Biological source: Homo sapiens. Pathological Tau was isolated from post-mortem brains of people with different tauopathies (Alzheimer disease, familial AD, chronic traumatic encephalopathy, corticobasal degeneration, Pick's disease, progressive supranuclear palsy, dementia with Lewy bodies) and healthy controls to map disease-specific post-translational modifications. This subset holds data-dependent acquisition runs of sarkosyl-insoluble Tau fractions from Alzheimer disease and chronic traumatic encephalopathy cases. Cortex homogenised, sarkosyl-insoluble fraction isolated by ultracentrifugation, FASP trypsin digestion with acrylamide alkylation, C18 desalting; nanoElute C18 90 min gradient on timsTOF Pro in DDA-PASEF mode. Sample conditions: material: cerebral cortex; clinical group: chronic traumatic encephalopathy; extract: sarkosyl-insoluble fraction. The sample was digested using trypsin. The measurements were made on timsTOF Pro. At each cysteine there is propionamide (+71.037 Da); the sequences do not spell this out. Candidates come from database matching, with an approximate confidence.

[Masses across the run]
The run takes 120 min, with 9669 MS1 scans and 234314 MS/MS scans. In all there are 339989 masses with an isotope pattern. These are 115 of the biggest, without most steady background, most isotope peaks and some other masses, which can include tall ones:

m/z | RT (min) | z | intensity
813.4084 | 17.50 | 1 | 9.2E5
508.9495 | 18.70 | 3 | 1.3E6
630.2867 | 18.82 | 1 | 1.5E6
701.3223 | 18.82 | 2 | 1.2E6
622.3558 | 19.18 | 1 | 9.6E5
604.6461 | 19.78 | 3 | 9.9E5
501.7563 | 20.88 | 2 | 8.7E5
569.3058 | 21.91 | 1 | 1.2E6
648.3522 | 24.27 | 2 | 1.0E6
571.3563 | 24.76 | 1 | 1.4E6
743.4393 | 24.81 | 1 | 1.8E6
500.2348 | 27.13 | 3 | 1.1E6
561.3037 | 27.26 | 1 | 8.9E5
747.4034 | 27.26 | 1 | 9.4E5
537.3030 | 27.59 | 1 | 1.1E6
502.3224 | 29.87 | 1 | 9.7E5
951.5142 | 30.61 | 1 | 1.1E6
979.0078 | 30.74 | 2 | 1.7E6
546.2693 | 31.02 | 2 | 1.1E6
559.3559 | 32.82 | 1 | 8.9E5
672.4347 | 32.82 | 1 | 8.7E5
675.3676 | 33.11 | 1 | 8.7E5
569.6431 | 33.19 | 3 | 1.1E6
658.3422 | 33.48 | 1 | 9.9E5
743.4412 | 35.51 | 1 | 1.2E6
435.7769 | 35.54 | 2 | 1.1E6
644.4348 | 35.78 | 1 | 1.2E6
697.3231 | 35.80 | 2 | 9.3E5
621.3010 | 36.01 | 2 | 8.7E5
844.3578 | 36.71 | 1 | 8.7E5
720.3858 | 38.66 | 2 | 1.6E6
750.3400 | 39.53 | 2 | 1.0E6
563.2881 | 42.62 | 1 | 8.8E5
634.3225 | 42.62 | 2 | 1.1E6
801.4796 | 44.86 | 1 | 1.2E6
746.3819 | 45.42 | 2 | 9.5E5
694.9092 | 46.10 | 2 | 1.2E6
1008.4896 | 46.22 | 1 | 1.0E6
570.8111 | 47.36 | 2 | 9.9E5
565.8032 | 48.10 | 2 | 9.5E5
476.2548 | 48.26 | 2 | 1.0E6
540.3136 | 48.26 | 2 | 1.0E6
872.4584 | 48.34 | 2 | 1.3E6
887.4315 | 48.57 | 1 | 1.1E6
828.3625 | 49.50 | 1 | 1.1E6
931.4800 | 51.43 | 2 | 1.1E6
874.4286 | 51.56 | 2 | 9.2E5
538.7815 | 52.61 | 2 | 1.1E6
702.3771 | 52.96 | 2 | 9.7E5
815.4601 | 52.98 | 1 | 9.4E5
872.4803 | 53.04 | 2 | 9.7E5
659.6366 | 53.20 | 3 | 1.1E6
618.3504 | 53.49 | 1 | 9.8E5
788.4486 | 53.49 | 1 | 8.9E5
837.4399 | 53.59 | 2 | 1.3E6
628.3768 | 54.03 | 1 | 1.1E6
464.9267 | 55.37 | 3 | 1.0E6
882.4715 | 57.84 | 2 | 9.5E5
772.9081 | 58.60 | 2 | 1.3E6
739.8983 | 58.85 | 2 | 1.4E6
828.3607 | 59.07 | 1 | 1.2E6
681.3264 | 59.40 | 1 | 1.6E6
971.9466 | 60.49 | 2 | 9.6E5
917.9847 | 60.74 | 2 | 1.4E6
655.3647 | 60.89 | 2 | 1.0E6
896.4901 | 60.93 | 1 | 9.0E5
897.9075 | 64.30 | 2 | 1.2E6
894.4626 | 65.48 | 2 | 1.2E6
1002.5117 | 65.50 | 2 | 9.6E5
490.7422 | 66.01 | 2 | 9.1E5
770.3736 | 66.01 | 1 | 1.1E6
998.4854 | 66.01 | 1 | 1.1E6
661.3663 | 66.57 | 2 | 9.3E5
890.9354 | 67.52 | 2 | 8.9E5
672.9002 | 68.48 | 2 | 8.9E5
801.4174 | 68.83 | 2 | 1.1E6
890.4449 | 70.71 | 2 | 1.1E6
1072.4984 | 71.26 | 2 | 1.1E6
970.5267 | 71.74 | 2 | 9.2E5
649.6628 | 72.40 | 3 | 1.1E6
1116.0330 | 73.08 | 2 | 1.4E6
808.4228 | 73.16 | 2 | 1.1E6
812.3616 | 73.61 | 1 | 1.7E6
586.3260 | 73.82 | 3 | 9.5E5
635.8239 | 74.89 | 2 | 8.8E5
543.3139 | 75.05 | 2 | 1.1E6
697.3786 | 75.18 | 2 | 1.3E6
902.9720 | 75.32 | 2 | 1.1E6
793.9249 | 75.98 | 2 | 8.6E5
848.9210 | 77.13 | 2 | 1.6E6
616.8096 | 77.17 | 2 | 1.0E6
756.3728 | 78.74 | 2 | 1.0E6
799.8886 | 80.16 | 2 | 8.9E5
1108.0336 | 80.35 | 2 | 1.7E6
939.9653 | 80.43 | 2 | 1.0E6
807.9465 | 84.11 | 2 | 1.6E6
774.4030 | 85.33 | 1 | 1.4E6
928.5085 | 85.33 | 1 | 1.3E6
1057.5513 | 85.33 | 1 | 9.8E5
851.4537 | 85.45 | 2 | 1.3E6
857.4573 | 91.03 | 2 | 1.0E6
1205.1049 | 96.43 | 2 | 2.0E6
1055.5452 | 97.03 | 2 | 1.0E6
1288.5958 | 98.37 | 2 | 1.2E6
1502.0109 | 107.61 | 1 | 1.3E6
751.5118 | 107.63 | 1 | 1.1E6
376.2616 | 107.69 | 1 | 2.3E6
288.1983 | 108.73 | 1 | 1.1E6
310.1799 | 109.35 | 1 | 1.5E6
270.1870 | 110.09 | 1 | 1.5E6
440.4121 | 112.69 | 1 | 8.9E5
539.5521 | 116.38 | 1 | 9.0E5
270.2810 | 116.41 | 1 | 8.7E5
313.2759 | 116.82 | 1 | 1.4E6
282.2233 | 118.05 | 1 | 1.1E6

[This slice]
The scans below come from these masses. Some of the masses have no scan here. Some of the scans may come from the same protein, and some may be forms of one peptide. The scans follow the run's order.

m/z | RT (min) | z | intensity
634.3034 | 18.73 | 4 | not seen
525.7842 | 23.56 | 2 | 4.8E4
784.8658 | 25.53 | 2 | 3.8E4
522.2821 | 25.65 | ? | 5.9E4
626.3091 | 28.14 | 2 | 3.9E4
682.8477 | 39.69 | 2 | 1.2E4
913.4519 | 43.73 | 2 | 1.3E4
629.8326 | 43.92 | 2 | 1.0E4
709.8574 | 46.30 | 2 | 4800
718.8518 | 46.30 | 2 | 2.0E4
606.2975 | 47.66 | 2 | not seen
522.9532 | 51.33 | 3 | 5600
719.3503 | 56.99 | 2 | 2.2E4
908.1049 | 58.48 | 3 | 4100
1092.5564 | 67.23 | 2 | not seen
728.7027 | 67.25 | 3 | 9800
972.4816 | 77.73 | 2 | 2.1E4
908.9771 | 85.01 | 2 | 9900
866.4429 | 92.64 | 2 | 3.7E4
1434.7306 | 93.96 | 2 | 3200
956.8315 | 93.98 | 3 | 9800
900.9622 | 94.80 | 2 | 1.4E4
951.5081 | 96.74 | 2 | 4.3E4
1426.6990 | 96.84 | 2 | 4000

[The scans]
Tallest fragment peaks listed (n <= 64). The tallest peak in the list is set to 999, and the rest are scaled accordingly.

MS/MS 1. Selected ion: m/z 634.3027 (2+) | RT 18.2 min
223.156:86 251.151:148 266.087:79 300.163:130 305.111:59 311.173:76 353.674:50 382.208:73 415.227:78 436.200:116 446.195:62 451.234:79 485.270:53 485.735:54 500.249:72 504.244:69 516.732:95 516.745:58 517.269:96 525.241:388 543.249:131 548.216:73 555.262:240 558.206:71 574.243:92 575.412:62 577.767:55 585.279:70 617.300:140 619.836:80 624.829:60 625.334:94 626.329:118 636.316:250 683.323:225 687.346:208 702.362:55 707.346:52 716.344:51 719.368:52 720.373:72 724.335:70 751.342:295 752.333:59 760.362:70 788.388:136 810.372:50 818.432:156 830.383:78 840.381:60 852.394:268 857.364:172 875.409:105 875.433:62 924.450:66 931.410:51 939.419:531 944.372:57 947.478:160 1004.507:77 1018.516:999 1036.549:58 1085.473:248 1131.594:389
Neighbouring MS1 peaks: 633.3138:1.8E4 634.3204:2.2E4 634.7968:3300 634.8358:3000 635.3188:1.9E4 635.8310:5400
Best match: LSQSTDSLNM[+15.9949]R - confident, 99%
Explained peaks:
b3-H2O: 311.17
y3: 436.20
b5: 517.27
y9-H2O^2+: 525.24
y10^2+: 577.77
y5: 636.32
y6-CH4SO: 687.35
y6: 751.34
y7: 852.39
y8-CH4SO: 875.43
y8: 939.42

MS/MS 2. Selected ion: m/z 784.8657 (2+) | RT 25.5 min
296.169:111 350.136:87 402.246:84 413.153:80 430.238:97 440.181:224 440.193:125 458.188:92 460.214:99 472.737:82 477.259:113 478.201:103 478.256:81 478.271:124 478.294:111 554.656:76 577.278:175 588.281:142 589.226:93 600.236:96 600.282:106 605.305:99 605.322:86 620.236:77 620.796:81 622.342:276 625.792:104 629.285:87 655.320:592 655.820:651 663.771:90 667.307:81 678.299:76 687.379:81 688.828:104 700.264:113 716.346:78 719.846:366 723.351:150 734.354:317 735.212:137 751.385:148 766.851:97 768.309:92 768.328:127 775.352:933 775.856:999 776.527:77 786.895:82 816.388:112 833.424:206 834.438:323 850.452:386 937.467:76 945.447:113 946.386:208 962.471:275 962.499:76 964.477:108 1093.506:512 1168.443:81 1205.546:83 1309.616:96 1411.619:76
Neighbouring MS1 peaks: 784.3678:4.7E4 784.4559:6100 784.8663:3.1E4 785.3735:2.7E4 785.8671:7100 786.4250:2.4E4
Best match: unassigned
Several fragments fit a peptide of similar m/z: EEAQMEVEQYRR, 2+, precursor 784.36. Ions: b4 458.19, b5 589.23, y4 622.34, y5 751.39, y6 850.45, b8 946.39

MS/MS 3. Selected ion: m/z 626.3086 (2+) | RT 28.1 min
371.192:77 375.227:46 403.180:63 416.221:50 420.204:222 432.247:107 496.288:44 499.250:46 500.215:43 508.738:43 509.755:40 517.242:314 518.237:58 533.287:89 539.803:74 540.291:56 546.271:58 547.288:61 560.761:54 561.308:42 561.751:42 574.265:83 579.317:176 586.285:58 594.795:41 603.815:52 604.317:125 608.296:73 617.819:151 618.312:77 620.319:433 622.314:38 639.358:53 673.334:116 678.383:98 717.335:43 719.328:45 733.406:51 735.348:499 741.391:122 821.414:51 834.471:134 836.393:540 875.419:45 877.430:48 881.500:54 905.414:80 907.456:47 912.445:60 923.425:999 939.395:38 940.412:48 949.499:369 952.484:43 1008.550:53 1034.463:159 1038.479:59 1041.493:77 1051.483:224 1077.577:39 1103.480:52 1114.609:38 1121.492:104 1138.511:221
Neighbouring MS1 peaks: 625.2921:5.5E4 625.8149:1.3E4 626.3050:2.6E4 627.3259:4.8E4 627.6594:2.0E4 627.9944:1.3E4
Compared with scan 1, this peptide measures about 15.99 Da lighter. Moved by the same mass: scan 1's y3 to 420.20, y5 to 620.32, y6 to 735.35, y7 to 836.39, y8 to 923.43.
Best match: LSQSTDSLNMR - confident, 99%
Explained peaks:
y3-NH3: 403.18
y3: 420.20
b5-H2O: 499.25
y9-H2O^2+: 517.24
y4: 533.29
y10-H2O^2+: 560.76
y5: 620.32
y6-H2O: 717.34
b7: 719.33
y6: 735.35
y7: 836.39
y8-H2O: 905.41
y8: 923.43
y9-NH3: 1034.46
y9: 1051.48
y10-NH3: 1121.49
y10: 1138.51

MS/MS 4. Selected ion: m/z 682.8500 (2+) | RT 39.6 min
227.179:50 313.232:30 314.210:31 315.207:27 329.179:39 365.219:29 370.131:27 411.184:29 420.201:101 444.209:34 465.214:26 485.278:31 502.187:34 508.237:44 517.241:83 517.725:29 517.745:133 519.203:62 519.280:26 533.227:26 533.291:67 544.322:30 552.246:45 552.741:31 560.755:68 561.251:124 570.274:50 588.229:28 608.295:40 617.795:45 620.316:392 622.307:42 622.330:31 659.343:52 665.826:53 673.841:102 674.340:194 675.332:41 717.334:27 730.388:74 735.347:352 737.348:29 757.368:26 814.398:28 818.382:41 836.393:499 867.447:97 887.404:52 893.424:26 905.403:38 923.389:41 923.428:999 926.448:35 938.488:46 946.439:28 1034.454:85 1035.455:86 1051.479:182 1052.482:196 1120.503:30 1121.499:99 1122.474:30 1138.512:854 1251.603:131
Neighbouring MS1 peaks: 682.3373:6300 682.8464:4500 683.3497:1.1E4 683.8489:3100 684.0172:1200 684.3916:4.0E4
Compared with scan 3, the neutral mass is about 113.08 Da heavier. Recurring here: scan 3's y3, y4, y5, y6, y7, y8, y9 and y10.
Best match: ILSQSTDSLNMR - confident, 99%
Explained peaks:
b2: 227.18
b3: 314.21
y3: 420.20
y9-H2O^2+: 517.24
y9-NH3^2+: 517.73
y4: 533.29
y10-H2O^2+: 560.76
y10-NH3^2+: 561.25
y11-NH3^2+: 617.80
y5: 620.32
precursor-H2O^2+: 673.84
precursor-NH3^2+: 674.34
y6-H2O: 717.33
y6: 735.35
b8-H2O: 814.40
y7-H2O: 818.38
y7: 836.39
y8-H2O: 905.40
y8: 923.43
y9-NH3: 1034.45
y9-NH3 isotope: 1035.46
y9: 1051.48
y9 isotope: 1052.48
y10-H2O: 1120.50
y10-NH3: 1121.50
y10: 1138.51
y11: 1251.60

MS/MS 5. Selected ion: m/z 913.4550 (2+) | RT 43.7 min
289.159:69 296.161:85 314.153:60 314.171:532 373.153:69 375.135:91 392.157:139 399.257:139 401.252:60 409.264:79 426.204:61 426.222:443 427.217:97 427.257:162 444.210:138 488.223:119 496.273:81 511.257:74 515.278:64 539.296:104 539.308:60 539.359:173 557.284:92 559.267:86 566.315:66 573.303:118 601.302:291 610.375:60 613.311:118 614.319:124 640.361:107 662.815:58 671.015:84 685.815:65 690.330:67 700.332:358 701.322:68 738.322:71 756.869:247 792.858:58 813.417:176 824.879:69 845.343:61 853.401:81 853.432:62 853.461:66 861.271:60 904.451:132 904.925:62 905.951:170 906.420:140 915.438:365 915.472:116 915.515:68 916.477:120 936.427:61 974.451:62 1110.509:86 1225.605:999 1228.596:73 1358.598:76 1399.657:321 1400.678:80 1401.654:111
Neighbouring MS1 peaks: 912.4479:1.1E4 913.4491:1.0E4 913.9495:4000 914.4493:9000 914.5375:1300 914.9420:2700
Best match: EALICPTCNVTIHNR - confident, 99%
Explained peaks:
y2: 289.16
b3-H2O: 296.16
b3: 314.17
CPT internal: 373.15
y3: 426.22
b4: 427.26
y4: 539.31
a5: 573.30
b5: 601.30
y10^2+: 613.31
y5: 640.36
y11^2+: 700.33
y12^2+: 756.87
y13^2+: 813.42
y7: 853.46
precursor-H2O^2+: 904.45
precursor-NH3^2+: 904.93
y10: 1225.61
y11: 1399.66
b12: 1400.68

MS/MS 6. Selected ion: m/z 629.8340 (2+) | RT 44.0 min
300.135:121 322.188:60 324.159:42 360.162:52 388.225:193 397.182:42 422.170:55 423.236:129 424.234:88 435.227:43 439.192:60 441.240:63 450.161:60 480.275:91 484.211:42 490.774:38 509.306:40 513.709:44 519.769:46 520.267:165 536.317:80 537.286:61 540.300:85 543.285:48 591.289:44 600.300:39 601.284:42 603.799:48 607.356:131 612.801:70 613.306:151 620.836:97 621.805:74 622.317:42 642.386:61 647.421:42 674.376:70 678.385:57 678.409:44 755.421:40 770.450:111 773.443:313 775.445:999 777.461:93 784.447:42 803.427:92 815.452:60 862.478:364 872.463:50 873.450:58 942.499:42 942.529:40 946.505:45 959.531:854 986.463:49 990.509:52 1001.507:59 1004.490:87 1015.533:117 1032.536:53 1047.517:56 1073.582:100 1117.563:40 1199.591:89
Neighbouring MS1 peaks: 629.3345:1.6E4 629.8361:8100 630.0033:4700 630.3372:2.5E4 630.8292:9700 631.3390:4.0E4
Best match: ANNPSPAALTFR - confident, 99%
Explained peaks:
b3: 300.14
y2: 322.19
y7^2+: 388.23
b4: 397.18
y3: 423.24
y9^2+: 480.28
b5: 484.21
y4: 536.32
y10^2+: 537.29
y5: 607.36
precursor-H2O^2+: 620.84
y6: 678.39
y7: 775.45
y8: 862.48
y9-NH3: 942.50
y9: 959.53
y10: 1073.58

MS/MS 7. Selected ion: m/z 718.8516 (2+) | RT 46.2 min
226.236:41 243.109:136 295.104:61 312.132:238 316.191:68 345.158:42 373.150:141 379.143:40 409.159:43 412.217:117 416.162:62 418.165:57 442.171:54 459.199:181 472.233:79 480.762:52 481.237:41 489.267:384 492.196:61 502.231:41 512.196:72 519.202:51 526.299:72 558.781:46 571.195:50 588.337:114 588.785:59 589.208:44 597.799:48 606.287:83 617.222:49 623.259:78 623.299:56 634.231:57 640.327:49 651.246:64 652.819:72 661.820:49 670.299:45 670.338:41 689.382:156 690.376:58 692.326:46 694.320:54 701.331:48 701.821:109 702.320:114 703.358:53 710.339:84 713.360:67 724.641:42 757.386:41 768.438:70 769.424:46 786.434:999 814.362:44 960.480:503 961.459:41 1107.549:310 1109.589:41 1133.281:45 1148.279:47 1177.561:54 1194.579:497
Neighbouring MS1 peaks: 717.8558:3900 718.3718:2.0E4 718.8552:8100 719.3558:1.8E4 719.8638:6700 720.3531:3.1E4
Best match: NQSFCPTVNLDK - confident, 99%
Explained peaks:
b2: 243.11
b3-H2O: 312.13
CPT internal: 373.15
PTVN internal: 412.22
b4-H2O: 459.20
y4-NH3: 472.23
y4: 489.27
y5: 588.34
y10-H2O^2+: 588.79
y10^2+: 597.80
a5: 623.26
b5-NH3: 634.23
PTVNLD internal: 640.33
b5: 651.25
y11-H2O^2+: 652.82
y11^2+: 661.82
y6: 689.38
precursor-NH3^2+: 710.34
y7: 786.43
y8: 960.48
y9: 1107.55
y10-NH3: 1177.56
y10: 1194.58

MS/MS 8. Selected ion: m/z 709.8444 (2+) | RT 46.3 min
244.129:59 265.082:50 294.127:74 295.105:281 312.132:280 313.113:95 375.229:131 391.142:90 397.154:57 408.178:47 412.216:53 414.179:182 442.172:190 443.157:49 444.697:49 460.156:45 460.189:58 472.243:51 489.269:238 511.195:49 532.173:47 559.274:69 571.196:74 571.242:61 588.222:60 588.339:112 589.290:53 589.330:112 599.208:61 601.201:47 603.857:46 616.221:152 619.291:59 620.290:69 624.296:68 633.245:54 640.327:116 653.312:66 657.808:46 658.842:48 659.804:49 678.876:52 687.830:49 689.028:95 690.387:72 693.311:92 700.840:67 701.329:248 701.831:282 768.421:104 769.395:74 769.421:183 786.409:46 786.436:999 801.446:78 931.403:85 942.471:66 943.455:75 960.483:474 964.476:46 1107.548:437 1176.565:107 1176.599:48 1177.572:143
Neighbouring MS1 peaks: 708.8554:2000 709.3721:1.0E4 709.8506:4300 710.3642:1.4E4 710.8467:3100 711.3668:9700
Compared with scan 7, the neutral mass is about 18.01 Da lighter. The peaks in common include scan 7's y4, y5, y7, y8 and y9. Shifted by that mass: that scan's b5 to 633.25, y10 to 1176.57.
Best match: NQS[-18.0106]FCPTVNLDK - fairly confident, 90%
Explained peaks:
y2-H2O: 244.13
b3-NH3: 295.11
b3: 312.13
y3: 375.23
S[-18.0106]FC internal: 391.14
b4-NH3: 442.17
y4-NH3: 472.24
y4: 489.27
y5: 588.34
b5-NH3: 616.22
b5: 633.25
PTVNLD internal: 640.33
precursor-H2O^2+: 700.84
precursor-NH3^2+: 701.33
precursor-NH3^2+ isotope: 701.83
y7-H2O: 768.42
y7-NH3: 769.42
y7: 786.44
y8-H2O: 942.47
y8-NH3: 943.46
y8: 960.48
y9: 1107.55
y10: 1176.57
y10 isotope: 1177.57

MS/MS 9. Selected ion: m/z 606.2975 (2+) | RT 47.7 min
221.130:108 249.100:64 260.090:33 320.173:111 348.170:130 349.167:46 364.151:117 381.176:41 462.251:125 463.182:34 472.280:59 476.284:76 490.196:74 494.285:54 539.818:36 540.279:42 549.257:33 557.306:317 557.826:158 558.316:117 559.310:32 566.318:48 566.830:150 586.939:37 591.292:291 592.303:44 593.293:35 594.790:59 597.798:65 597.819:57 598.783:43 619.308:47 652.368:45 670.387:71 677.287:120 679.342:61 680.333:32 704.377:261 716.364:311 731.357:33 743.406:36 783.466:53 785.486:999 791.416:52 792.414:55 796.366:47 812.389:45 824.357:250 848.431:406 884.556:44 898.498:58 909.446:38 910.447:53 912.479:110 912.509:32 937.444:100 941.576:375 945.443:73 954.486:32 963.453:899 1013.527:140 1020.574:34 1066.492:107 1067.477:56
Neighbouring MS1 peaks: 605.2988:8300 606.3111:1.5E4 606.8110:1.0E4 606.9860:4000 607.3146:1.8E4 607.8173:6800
Best match: TFN[+0.9840]GSIELCR - confident, 99%
Explained peaks:
a2: 221.13
N[+0.9840]GS internal: 260.09
y2: 349.17
b3: 364.15
y3: 462.25
b5-H2O: 490.20
y4: 591.29
y5: 704.38
y6: 791.42
y7: 848.43
y8-H2O: 945.44
y8: 963.45

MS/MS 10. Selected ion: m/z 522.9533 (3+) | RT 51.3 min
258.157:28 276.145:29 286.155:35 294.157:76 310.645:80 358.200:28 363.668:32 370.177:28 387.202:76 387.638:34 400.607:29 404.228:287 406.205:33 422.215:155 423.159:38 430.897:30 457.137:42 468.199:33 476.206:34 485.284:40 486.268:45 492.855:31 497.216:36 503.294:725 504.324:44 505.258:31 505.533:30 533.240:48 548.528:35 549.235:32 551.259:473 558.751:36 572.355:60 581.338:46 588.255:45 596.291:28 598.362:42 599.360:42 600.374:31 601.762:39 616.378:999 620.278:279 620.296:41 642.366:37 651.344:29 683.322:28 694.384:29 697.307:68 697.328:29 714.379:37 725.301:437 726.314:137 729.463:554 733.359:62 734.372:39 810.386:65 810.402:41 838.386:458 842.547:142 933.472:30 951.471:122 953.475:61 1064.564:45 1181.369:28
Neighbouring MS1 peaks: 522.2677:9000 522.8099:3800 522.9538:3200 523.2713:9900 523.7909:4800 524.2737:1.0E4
Best match: HGVQECILLVTQR - confident, 99%
Explained peaks:
b3-H2O: 276.15
y2-NH3: 286.16
b3: 294.16
y3-NH3: 387.20
y3: 404.23
b4: 422.22
y4-H2O: 485.28
y4-NH3: 486.27
y4: 503.29
b5: 551.26
y5-H2O: 598.36
y5: 616.38
a6: 697.31
b6: 725.30
y6: 729.46
b7: 838.39
y7: 842.55
b8: 951.47
b9: 1064.56

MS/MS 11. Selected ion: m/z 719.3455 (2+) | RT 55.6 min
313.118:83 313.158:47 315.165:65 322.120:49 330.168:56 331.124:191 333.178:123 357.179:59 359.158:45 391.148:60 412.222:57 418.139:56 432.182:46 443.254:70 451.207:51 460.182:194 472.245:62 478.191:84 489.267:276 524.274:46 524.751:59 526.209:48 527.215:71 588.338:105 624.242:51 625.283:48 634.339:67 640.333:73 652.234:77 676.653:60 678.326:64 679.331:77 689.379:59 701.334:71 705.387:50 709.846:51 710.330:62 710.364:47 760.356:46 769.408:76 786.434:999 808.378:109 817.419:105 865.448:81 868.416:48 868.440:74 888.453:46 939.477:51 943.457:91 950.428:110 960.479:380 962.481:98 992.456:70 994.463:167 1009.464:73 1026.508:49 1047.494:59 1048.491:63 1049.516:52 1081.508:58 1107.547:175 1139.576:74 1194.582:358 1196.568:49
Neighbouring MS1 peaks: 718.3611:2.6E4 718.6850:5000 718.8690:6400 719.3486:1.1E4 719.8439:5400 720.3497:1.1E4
Against scan 7, the neutral mass is about 0.99 Da heavier. The peaks in common include scan 7's y4, y5, y6, y7, y8, y9 and y10. Moved by the same mass: scan 7's b5 to 652.23.
Best match: N[+0.9840]QSFCPTVNLDK - fairly confident, 90% or NQ[+0.9840]SFCPTVNLDK - doubtful, 5%
Positional isomers that this scan does not fully resolve.
Explained peaks (first sequence):
b3-H2O: 313.12
TVN internal: 315.17
FC internal: 322.12
b3: 331.12
b4-H2O: 460.18
y4-NH3: 472.25
b4: 478.19
y4: 489.27
y5: 588.34
a5: 624.24
PTVNLD internal: 640.33
b5: 652.23
y6: 689.38
precursor-H2O^2+: 710.33
y7-NH3: 769.41
y7: 786.43
y8-NH3: 943.46
y8: 960.48
y9: 1107.55
y10: 1194.58

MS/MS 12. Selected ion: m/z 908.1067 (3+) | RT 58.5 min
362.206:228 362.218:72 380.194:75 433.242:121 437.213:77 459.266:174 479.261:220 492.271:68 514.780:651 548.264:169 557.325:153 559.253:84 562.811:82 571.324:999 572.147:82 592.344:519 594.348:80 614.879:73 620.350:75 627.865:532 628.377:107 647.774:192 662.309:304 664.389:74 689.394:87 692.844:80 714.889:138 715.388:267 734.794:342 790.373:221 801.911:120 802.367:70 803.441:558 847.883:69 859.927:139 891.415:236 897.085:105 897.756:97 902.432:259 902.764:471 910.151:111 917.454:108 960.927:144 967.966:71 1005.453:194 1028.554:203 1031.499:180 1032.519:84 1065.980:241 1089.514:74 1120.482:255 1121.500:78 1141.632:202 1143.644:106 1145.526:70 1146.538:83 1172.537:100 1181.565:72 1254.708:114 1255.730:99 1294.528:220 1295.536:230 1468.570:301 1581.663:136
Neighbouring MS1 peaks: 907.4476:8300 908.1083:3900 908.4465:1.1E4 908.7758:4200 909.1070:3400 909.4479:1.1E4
Best match: LEHVLPNPQLLCCDNTQNDANTK - confident, 99%
Explained peaks:
y3: 362.21
b3: 380.19
y4: 433.24
y8-H2O^2+: 437.21
b4: 479.26
b9^2+: 514.78
y5: 548.26
b10-NH3^2+: 562.81
b10^2+: 571.32
b5: 592.34
b11^2+: 627.87
y11^2+: 647.77
y6: 662.31
b6: 689.39
b12^2+: 714.89
y12^2+: 734.79
y7: 790.37
b13^2+: 801.91
b7: 803.44
y14^2+: 847.88
y8: 891.42
precursor-NH3^3+: 902.43
precursor-NH3^3+ isotope: 902.76
y9: 1005.45
b9: 1028.55
y18^2+: 1065.98
y10: 1120.48
b10: 1141.63
b19^2+: 1145.53
b20-NH3^2+: 1172.54
b11: 1254.71
y11: 1294.53
y11 isotope: 1295.54
y12: 1468.57
y13: 1581.66

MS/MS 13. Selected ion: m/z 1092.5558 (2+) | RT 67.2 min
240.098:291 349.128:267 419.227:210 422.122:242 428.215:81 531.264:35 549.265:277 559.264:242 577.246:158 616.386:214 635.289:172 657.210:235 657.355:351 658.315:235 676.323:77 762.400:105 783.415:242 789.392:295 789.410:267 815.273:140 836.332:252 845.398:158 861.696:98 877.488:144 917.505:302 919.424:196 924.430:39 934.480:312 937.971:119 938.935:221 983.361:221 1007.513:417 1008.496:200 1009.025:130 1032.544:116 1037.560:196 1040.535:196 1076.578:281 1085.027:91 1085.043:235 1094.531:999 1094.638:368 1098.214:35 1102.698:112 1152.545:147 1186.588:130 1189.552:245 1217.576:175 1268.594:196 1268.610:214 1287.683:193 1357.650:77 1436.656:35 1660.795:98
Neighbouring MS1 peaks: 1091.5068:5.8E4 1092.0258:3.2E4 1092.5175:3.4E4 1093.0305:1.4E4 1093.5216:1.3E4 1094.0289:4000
Best match: VAEQTFIKDDYLETISSPK - fairly confident, 90%
Explained peaks:
b4: 428.22
b6-H2O: 658.32
b6: 676.32
b7: 789.41
b8: 917.51
y16-NH3^2+: 934.48
y17^2+: 1007.51
b9: 1032.54
y9: 1037.56

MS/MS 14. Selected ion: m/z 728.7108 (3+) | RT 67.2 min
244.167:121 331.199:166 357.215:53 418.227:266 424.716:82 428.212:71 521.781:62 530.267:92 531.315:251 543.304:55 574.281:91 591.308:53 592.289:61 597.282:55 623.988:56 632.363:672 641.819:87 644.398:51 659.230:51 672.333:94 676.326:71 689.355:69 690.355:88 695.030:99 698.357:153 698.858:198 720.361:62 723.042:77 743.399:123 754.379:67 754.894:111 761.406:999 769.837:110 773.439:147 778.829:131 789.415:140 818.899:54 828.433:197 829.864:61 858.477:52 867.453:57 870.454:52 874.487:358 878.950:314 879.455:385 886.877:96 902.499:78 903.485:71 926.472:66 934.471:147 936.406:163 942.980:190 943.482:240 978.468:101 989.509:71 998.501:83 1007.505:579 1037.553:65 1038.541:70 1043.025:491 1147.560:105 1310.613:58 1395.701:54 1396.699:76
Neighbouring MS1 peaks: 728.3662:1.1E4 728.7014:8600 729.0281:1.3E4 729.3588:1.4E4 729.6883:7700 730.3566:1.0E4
The same neutral mass as scan 13, at another charge and at about the same time. The peaks in common include scan 13's b4, b6, b7, y9 and y17^2+.
Best match: VAEQTFIKDDYLETISSPK - confident, 99%
Explained peaks:
y2: 244.17
y3: 331.20
IKD internal: 357.22
y4: 418.23
b4: 428.21
y5: 531.32
b10^2+: 574.28
y6: 632.36
b6: 676.33
y12-H2O^2+: 689.36
y12^2+: 698.36
y12^2+ isotope: 698.86
precursor-NH3^3+: 723.04
y7-H2O: 743.40
y13^2+: 754.89
y7: 761.41
b7: 789.42
b14-NH3^2+: 818.90
y14^2+: 828.43
y15-NH3^2+: 870.45
y8: 874.49
y15^2+: 878.95
y15^2+ isotope: 879.46
y16-NH3^2+: 934.47
y16^2+: 942.98
y16^2+ isotope: 943.48
y17-H2O^2+: 998.50
y17^2+: 1007.51
y9: 1037.55
y18^2+: 1043.03
b10: 1147.56
b11: 1310.61
y12: 1395.70
y12 isotope: 1396.70

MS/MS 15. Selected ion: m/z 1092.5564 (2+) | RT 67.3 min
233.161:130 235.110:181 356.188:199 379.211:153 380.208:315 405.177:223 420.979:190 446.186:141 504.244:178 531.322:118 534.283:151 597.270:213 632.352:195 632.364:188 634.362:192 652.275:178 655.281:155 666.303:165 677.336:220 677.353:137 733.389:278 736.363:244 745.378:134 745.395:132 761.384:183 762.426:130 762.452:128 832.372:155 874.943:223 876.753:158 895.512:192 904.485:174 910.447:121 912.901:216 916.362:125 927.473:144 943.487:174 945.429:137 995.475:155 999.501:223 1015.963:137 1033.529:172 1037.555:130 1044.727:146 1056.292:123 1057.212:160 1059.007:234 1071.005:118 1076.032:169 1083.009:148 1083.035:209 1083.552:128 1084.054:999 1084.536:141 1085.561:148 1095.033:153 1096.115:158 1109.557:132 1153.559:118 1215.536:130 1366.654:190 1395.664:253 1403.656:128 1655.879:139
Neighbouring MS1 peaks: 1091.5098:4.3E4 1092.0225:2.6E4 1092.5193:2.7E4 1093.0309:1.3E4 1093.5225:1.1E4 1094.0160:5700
Same neutral mass as scan 14, in a different charge state and at about the same time. The peaks in common include scan 14's y5, y6 and y9.
Best match: VAEQTFIKDDYLETISSPK - fairly confident, 90%
Explained peaks:
y5: 531.32
y6: 632.36
b15-H2O^2+: 874.94
b16^2+: 927.47
y9: 1037.56
precursor-H2O^2+: 1083.55
precursor-NH3^2+: 1084.05
y14: 1655.88

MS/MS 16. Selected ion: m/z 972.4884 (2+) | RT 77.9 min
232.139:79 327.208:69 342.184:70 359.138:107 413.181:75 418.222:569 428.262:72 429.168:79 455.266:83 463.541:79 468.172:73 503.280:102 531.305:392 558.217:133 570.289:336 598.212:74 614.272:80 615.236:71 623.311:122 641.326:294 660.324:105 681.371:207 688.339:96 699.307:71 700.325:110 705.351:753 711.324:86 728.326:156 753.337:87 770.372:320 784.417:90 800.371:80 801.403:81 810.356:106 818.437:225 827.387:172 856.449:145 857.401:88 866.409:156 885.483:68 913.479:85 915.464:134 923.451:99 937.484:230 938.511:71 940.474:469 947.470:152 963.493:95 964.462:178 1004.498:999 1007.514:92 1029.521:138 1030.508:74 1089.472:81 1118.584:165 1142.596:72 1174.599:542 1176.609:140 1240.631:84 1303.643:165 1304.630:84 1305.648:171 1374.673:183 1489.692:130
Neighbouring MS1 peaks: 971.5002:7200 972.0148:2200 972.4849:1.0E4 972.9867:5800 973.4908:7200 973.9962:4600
Best match: LVNQDAEGIGEICLWGR - confident, 99%
Explained peaks:
y2: 232.14
b3: 327.21
y3: 418.22
b4: 455.27
y4: 531.31
b5: 570.29
b6-H2O: 623.31
b6: 641.33
y5: 705.35
b7-NH3: 753.34
b7: 770.37
y14-H2O^2+: 800.37
y6-NH3: 801.40
b8-NH3: 810.36
y6: 818.44
b8: 827.39
y15-H2O^2+: 857.40
y15^2+: 866.41
b9-NH3: 923.45
b9: 940.47
y7: 947.47
precursor-H2O^2+: 963.49
y8: 1004.50
y10: 1174.60
y11: 1303.64
y12: 1374.67
y13: 1489.69

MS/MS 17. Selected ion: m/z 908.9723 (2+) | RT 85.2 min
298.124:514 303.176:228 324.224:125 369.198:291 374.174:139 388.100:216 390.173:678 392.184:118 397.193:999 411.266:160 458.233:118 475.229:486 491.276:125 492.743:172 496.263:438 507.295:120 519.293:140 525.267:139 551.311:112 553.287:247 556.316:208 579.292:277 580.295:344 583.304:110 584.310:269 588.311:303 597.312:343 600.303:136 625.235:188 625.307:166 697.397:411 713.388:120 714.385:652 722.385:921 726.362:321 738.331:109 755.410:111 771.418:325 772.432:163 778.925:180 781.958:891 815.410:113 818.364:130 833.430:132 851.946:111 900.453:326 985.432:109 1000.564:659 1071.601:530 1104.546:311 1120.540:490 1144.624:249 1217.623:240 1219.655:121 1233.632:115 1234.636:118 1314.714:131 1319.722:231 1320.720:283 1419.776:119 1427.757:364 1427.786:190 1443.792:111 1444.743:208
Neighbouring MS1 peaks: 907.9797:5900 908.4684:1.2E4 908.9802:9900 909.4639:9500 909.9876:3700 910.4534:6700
Best match: M[+15.9949]ELPIISNAMLIGDQR - tentative, 55% or MELPIISNAM[+15.9949]LIGDQR - doubtful, 30%
Positional isomers that this scan does not fully resolve.
Explained peaks (first sequence):
y2: 303.18
b3: 390.17
y4: 475.23
y5: 588.31
b5: 600.30
b6: 713.39
y13^2+: 714.39
y7-NH3: 815.41
precursor-NH3^2+: 900.45
y10: 1104.55
y11: 1217.62
y13: 1427.76

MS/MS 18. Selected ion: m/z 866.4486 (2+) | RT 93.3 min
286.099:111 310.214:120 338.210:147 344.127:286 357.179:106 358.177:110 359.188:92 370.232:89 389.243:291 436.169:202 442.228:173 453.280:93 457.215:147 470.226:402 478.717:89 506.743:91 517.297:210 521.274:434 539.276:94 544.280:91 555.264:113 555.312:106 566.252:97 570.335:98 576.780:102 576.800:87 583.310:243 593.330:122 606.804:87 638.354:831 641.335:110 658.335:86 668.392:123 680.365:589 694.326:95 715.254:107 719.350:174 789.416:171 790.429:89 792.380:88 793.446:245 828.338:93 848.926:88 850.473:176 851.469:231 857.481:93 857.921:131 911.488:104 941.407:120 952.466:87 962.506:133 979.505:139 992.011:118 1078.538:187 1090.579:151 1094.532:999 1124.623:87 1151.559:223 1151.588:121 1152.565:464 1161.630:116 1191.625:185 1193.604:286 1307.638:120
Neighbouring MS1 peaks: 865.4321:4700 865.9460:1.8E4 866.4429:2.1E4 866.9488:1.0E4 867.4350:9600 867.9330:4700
Best match: [-18.0106]-ELLSNVDEGIYQLEK - leaning, 75%
Explained peaks:
a3: 310.21
b3: 338.21
y3: 389.24
y4: 517.30
b5-H2O: 521.27
b5: 539.28
b6: 638.35
y5: 680.37
y6: 793.45
y7: 850.47
precursor-NH3^2+: 857.92
y8: 979.51
y9: 1094.53
y10: 1193.60
y11: 1307.64

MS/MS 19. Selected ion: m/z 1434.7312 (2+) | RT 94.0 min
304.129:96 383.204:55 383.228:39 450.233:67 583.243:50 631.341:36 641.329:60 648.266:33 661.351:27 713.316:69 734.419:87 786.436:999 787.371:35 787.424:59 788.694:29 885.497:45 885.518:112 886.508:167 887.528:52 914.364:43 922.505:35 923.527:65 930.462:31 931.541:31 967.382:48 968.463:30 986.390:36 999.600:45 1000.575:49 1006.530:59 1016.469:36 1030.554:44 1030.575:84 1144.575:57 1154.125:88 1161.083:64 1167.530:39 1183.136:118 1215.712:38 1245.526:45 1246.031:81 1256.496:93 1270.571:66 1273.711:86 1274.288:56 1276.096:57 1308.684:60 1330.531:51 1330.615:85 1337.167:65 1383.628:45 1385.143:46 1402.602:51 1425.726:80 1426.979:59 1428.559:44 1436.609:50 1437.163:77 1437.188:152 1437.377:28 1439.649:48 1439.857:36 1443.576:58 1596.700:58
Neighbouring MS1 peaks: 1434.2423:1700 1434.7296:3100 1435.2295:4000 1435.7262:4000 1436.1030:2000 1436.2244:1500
Best match: YNTDAM[+15.9949]TTAVALNNVQFLVPIDGGVTK - tentative, 60%
Explained peaks:
b6-CH4SO: 648.27
y8: 786.44
y9: 885.50
b8: 914.36
b9-H2O: 967.38
y12: 1273.71
precursor-H2O^2+: 1425.73

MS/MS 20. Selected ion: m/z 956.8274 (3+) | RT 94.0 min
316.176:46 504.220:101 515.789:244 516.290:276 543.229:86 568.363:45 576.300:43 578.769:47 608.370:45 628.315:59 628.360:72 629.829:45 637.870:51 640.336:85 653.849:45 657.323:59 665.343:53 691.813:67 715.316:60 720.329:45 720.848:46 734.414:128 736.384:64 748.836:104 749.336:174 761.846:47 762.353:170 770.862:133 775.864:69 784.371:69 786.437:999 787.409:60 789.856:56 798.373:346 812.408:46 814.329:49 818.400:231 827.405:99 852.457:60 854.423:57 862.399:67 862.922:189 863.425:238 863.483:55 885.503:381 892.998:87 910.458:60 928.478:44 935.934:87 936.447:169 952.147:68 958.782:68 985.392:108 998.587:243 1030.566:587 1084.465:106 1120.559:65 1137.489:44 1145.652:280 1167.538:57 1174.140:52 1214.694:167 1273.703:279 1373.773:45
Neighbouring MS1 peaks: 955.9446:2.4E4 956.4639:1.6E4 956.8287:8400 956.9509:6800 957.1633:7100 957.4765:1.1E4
Best match: YNTDAM[+15.9949]TTAVALNNVQFLVPIDGGVTK - fairly confident, 90%
Explained peaks:
y6: 576.30
y12-H2O^2+: 628.36
y8: 786.44
y9: 885.50
y17^2+: 893.00
b9: 985.39
y10: 998.59
b10: 1084.47
b11-H2O: 1137.49
y11: 1145.65
y12: 1273.70
Likely also present: GGGGFGAGPGPGGLQSGQTIALPAQGLIEFR, 3+, precursor 956.50. Ions: b7 504.22, b10 715.32, y6 734.41, y9 1030.57, y11 1214.69

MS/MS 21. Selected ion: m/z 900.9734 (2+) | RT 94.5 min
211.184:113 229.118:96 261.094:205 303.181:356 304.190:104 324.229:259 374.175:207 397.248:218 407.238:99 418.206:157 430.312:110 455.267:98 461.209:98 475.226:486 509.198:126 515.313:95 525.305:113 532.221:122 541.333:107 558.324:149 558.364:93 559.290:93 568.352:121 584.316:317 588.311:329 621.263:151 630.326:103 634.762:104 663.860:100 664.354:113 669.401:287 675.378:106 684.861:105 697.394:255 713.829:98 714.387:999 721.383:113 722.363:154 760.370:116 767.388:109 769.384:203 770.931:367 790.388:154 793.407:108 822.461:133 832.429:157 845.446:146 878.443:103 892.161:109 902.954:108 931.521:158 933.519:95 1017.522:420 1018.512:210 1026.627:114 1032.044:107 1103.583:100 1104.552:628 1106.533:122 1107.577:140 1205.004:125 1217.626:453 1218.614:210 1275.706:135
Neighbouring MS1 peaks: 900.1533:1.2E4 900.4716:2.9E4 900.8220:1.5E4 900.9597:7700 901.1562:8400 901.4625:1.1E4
Best match: MELPIISNAMLIGDQR - confident, 99%
Explained peaks:
b2: 261.09
y2: 303.18
LPI internal: 324.23
b3: 374.18
y3: 418.21
y4: 475.23
PIISN internal: 525.31
b5: 584.32
y5: 588.31
a6: 669.40
b6: 697.39
y13^2+: 714.39
y14^2+: 770.93
y7: 832.43
y9: 1017.52
y10: 1104.55
y11: 1217.63

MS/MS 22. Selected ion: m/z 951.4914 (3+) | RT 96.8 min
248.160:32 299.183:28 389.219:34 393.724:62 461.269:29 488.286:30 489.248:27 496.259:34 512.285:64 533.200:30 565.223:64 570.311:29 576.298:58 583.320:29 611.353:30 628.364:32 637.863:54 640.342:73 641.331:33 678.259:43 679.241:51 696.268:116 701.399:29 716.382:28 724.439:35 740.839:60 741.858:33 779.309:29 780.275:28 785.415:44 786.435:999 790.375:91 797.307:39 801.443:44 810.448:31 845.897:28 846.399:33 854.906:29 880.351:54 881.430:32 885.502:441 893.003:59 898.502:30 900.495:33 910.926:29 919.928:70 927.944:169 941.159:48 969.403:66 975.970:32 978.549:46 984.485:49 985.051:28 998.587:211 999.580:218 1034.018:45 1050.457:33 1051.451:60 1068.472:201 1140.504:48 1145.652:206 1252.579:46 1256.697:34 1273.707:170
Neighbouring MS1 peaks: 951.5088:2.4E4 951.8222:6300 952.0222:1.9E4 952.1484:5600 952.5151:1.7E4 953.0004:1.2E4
Relative to scan 20, the neutral mass is about 16.01 Da lighter. The peaks in common include scan 20's y6, y8, y9, y10, y11, y12 and y17^2+. Shifted by that mass: that scan's b9 to 969.40, b10 to 1068.47.
Best match: YNTDAMTTAVALNNVQFLVPIDGGVTK - confident, 99%
Explained peaks:
y2: 248.16
QFL internal: 389.22
y8^2+: 393.72
y5: 461.27
VQFL internal: 488.29
NVQF internal: 489.25
b5: 565.22
y6: 576.30
y12-H2O^2+: 628.36
b6-H2O: 678.26
b6-NH3: 679.24
b6: 696.27
b7-H2O: 779.31
b7-NH3: 780.28
y8: 786.44
b7: 797.31
b8-H2O: 880.35
y9: 885.50
y17^2+: 893.00
b9: 969.40
y10: 998.59
b10-H2O: 1050.46
b10-NH3: 1051.45
b10: 1068.47
y11: 1145.65
b12: 1252.58
y12-NH3: 1256.70
y12: 1273.71

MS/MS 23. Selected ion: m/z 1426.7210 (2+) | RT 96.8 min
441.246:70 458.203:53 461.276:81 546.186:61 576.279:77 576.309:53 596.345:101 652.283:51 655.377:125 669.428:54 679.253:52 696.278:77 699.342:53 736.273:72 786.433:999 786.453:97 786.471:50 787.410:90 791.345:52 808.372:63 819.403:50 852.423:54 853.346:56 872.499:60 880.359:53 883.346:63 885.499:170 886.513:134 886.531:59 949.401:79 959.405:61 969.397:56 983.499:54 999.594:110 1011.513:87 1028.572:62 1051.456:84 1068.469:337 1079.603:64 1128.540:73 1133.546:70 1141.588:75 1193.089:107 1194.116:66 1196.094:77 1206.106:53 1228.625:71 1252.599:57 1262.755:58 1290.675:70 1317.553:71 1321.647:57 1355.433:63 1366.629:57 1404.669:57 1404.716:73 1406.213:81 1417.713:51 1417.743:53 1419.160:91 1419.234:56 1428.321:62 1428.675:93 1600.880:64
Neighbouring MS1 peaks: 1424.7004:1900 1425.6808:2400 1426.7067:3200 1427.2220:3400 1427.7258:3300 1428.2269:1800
Same neutral mass as scan 22, in a different charge state and at about the same time. The peaks in common include that scan's b6, b9, b10, b12, y5, y6, y8 and y9.
Best match: YNTDAMTTAVALNNVQFLVPIDGGVTK - fairly confident, 90%
Explained peaks:
LNNV internal: 441.25
y5: 461.28
y6: 576.31
b6: 696.28
y8: 786.43
b8-H2O: 880.36
y9: 885.50
b9: 969.40
y20^2+: 1028.57
b10-NH3: 1051.46
b10: 1068.47
y24-H2O^2+: 1228.63
b12: 1252.60
b13: 1366.63
precursor-H2O^2+: 1417.71
y15: 1600.88

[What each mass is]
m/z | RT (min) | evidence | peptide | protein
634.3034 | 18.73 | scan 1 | LSQSTDSLNM[+15.9949]R | ARHGEF2
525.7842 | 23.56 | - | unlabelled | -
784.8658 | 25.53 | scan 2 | unlabelled | -
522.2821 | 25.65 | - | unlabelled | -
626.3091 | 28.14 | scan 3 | LSQSTDSLNMR | ARHGEF2
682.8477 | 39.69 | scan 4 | ILSQSTDSLNMR | ARHGEF2
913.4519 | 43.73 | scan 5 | EALICPTCNVTIHNR | ARHGEF2
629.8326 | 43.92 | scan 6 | ANNPSPAALTFR | SGIP1
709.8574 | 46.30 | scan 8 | NQS[-18.0106]FCPTVNLDK | RPL27A
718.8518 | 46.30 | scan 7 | NQSFCPTVNLDK | RPL27A
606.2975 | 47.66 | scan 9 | TFN[+0.9840]GSIELCR | ARHGEF2
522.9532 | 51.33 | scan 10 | HGVQECILLVTQR | ARHGEF2
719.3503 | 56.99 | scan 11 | N[+0.9840]QSFCPTVNLDK (site uncertain) | RPL27A
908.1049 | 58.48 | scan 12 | LEHVLPNPQLLCCDNTQNDANTK | SGIP1
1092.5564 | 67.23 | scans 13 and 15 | VAEQTFIKDDYLETISSPK | SGIP1
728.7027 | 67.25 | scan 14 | VAEQTFIKDDYLETISSPK | SGIP1
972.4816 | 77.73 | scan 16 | LVNQDAEGIGEICLWGR | ACSBG1
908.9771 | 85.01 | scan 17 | M[+15.9949]ELPIISNAMLIGDQR (site uncertain) | ACSBG1
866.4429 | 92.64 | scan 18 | [-18.0106]-ELLSNVDEGIYQLEK (uncertain) | ARHGEF2, if the peptide is right
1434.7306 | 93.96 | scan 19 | YNTDAM[+15.9949]TTAVALNNVQFLVPIDGGVTK (uncertain) | SGIP1, if the peptide is right
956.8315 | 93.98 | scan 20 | YNTDAM[+15.9949]TTAVALNNVQFLVPIDGGVTK | SGIP1
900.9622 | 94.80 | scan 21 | MELPIISNAMLIGDQR | ACSBG1
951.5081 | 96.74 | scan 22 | YNTDAMTTAVALNNVQFLVPIDGGVTK | SGIP1
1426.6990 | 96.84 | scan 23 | YNTDAMTTAVALNNVQFLVPIDGGVTK | SGIP1

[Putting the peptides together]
- Scans 1, 3, 4, 5, 9 and 10: 5 peptides of Rho guanine nucleotide exchange factor 2 (ARHGEF2, Q92974). These scans cover residues 64-78, 170-181, 378-390 and 707-716 of its 986 residues. Scan 18 may belong here too.
- Scans 6, 12, 13, 14, 15, 20, 22 and 23: 4 peptides of SH3-containing GRB2-like protein 3-interacting protein 1 (SGIP1, Q9BQI5). These scans cover residues 383-401, 603-614, 621-643 and 709-735 of its 828 residues. Scan 19 may belong here too.
- Scans 16, 17 and 21: 2 peptides of Long-chain-fatty-acid--CoA ligase ACSBG1 (ACSBG1, Q96GR2). These scans cover residues 507-523 and 589-604 of its 724 residues.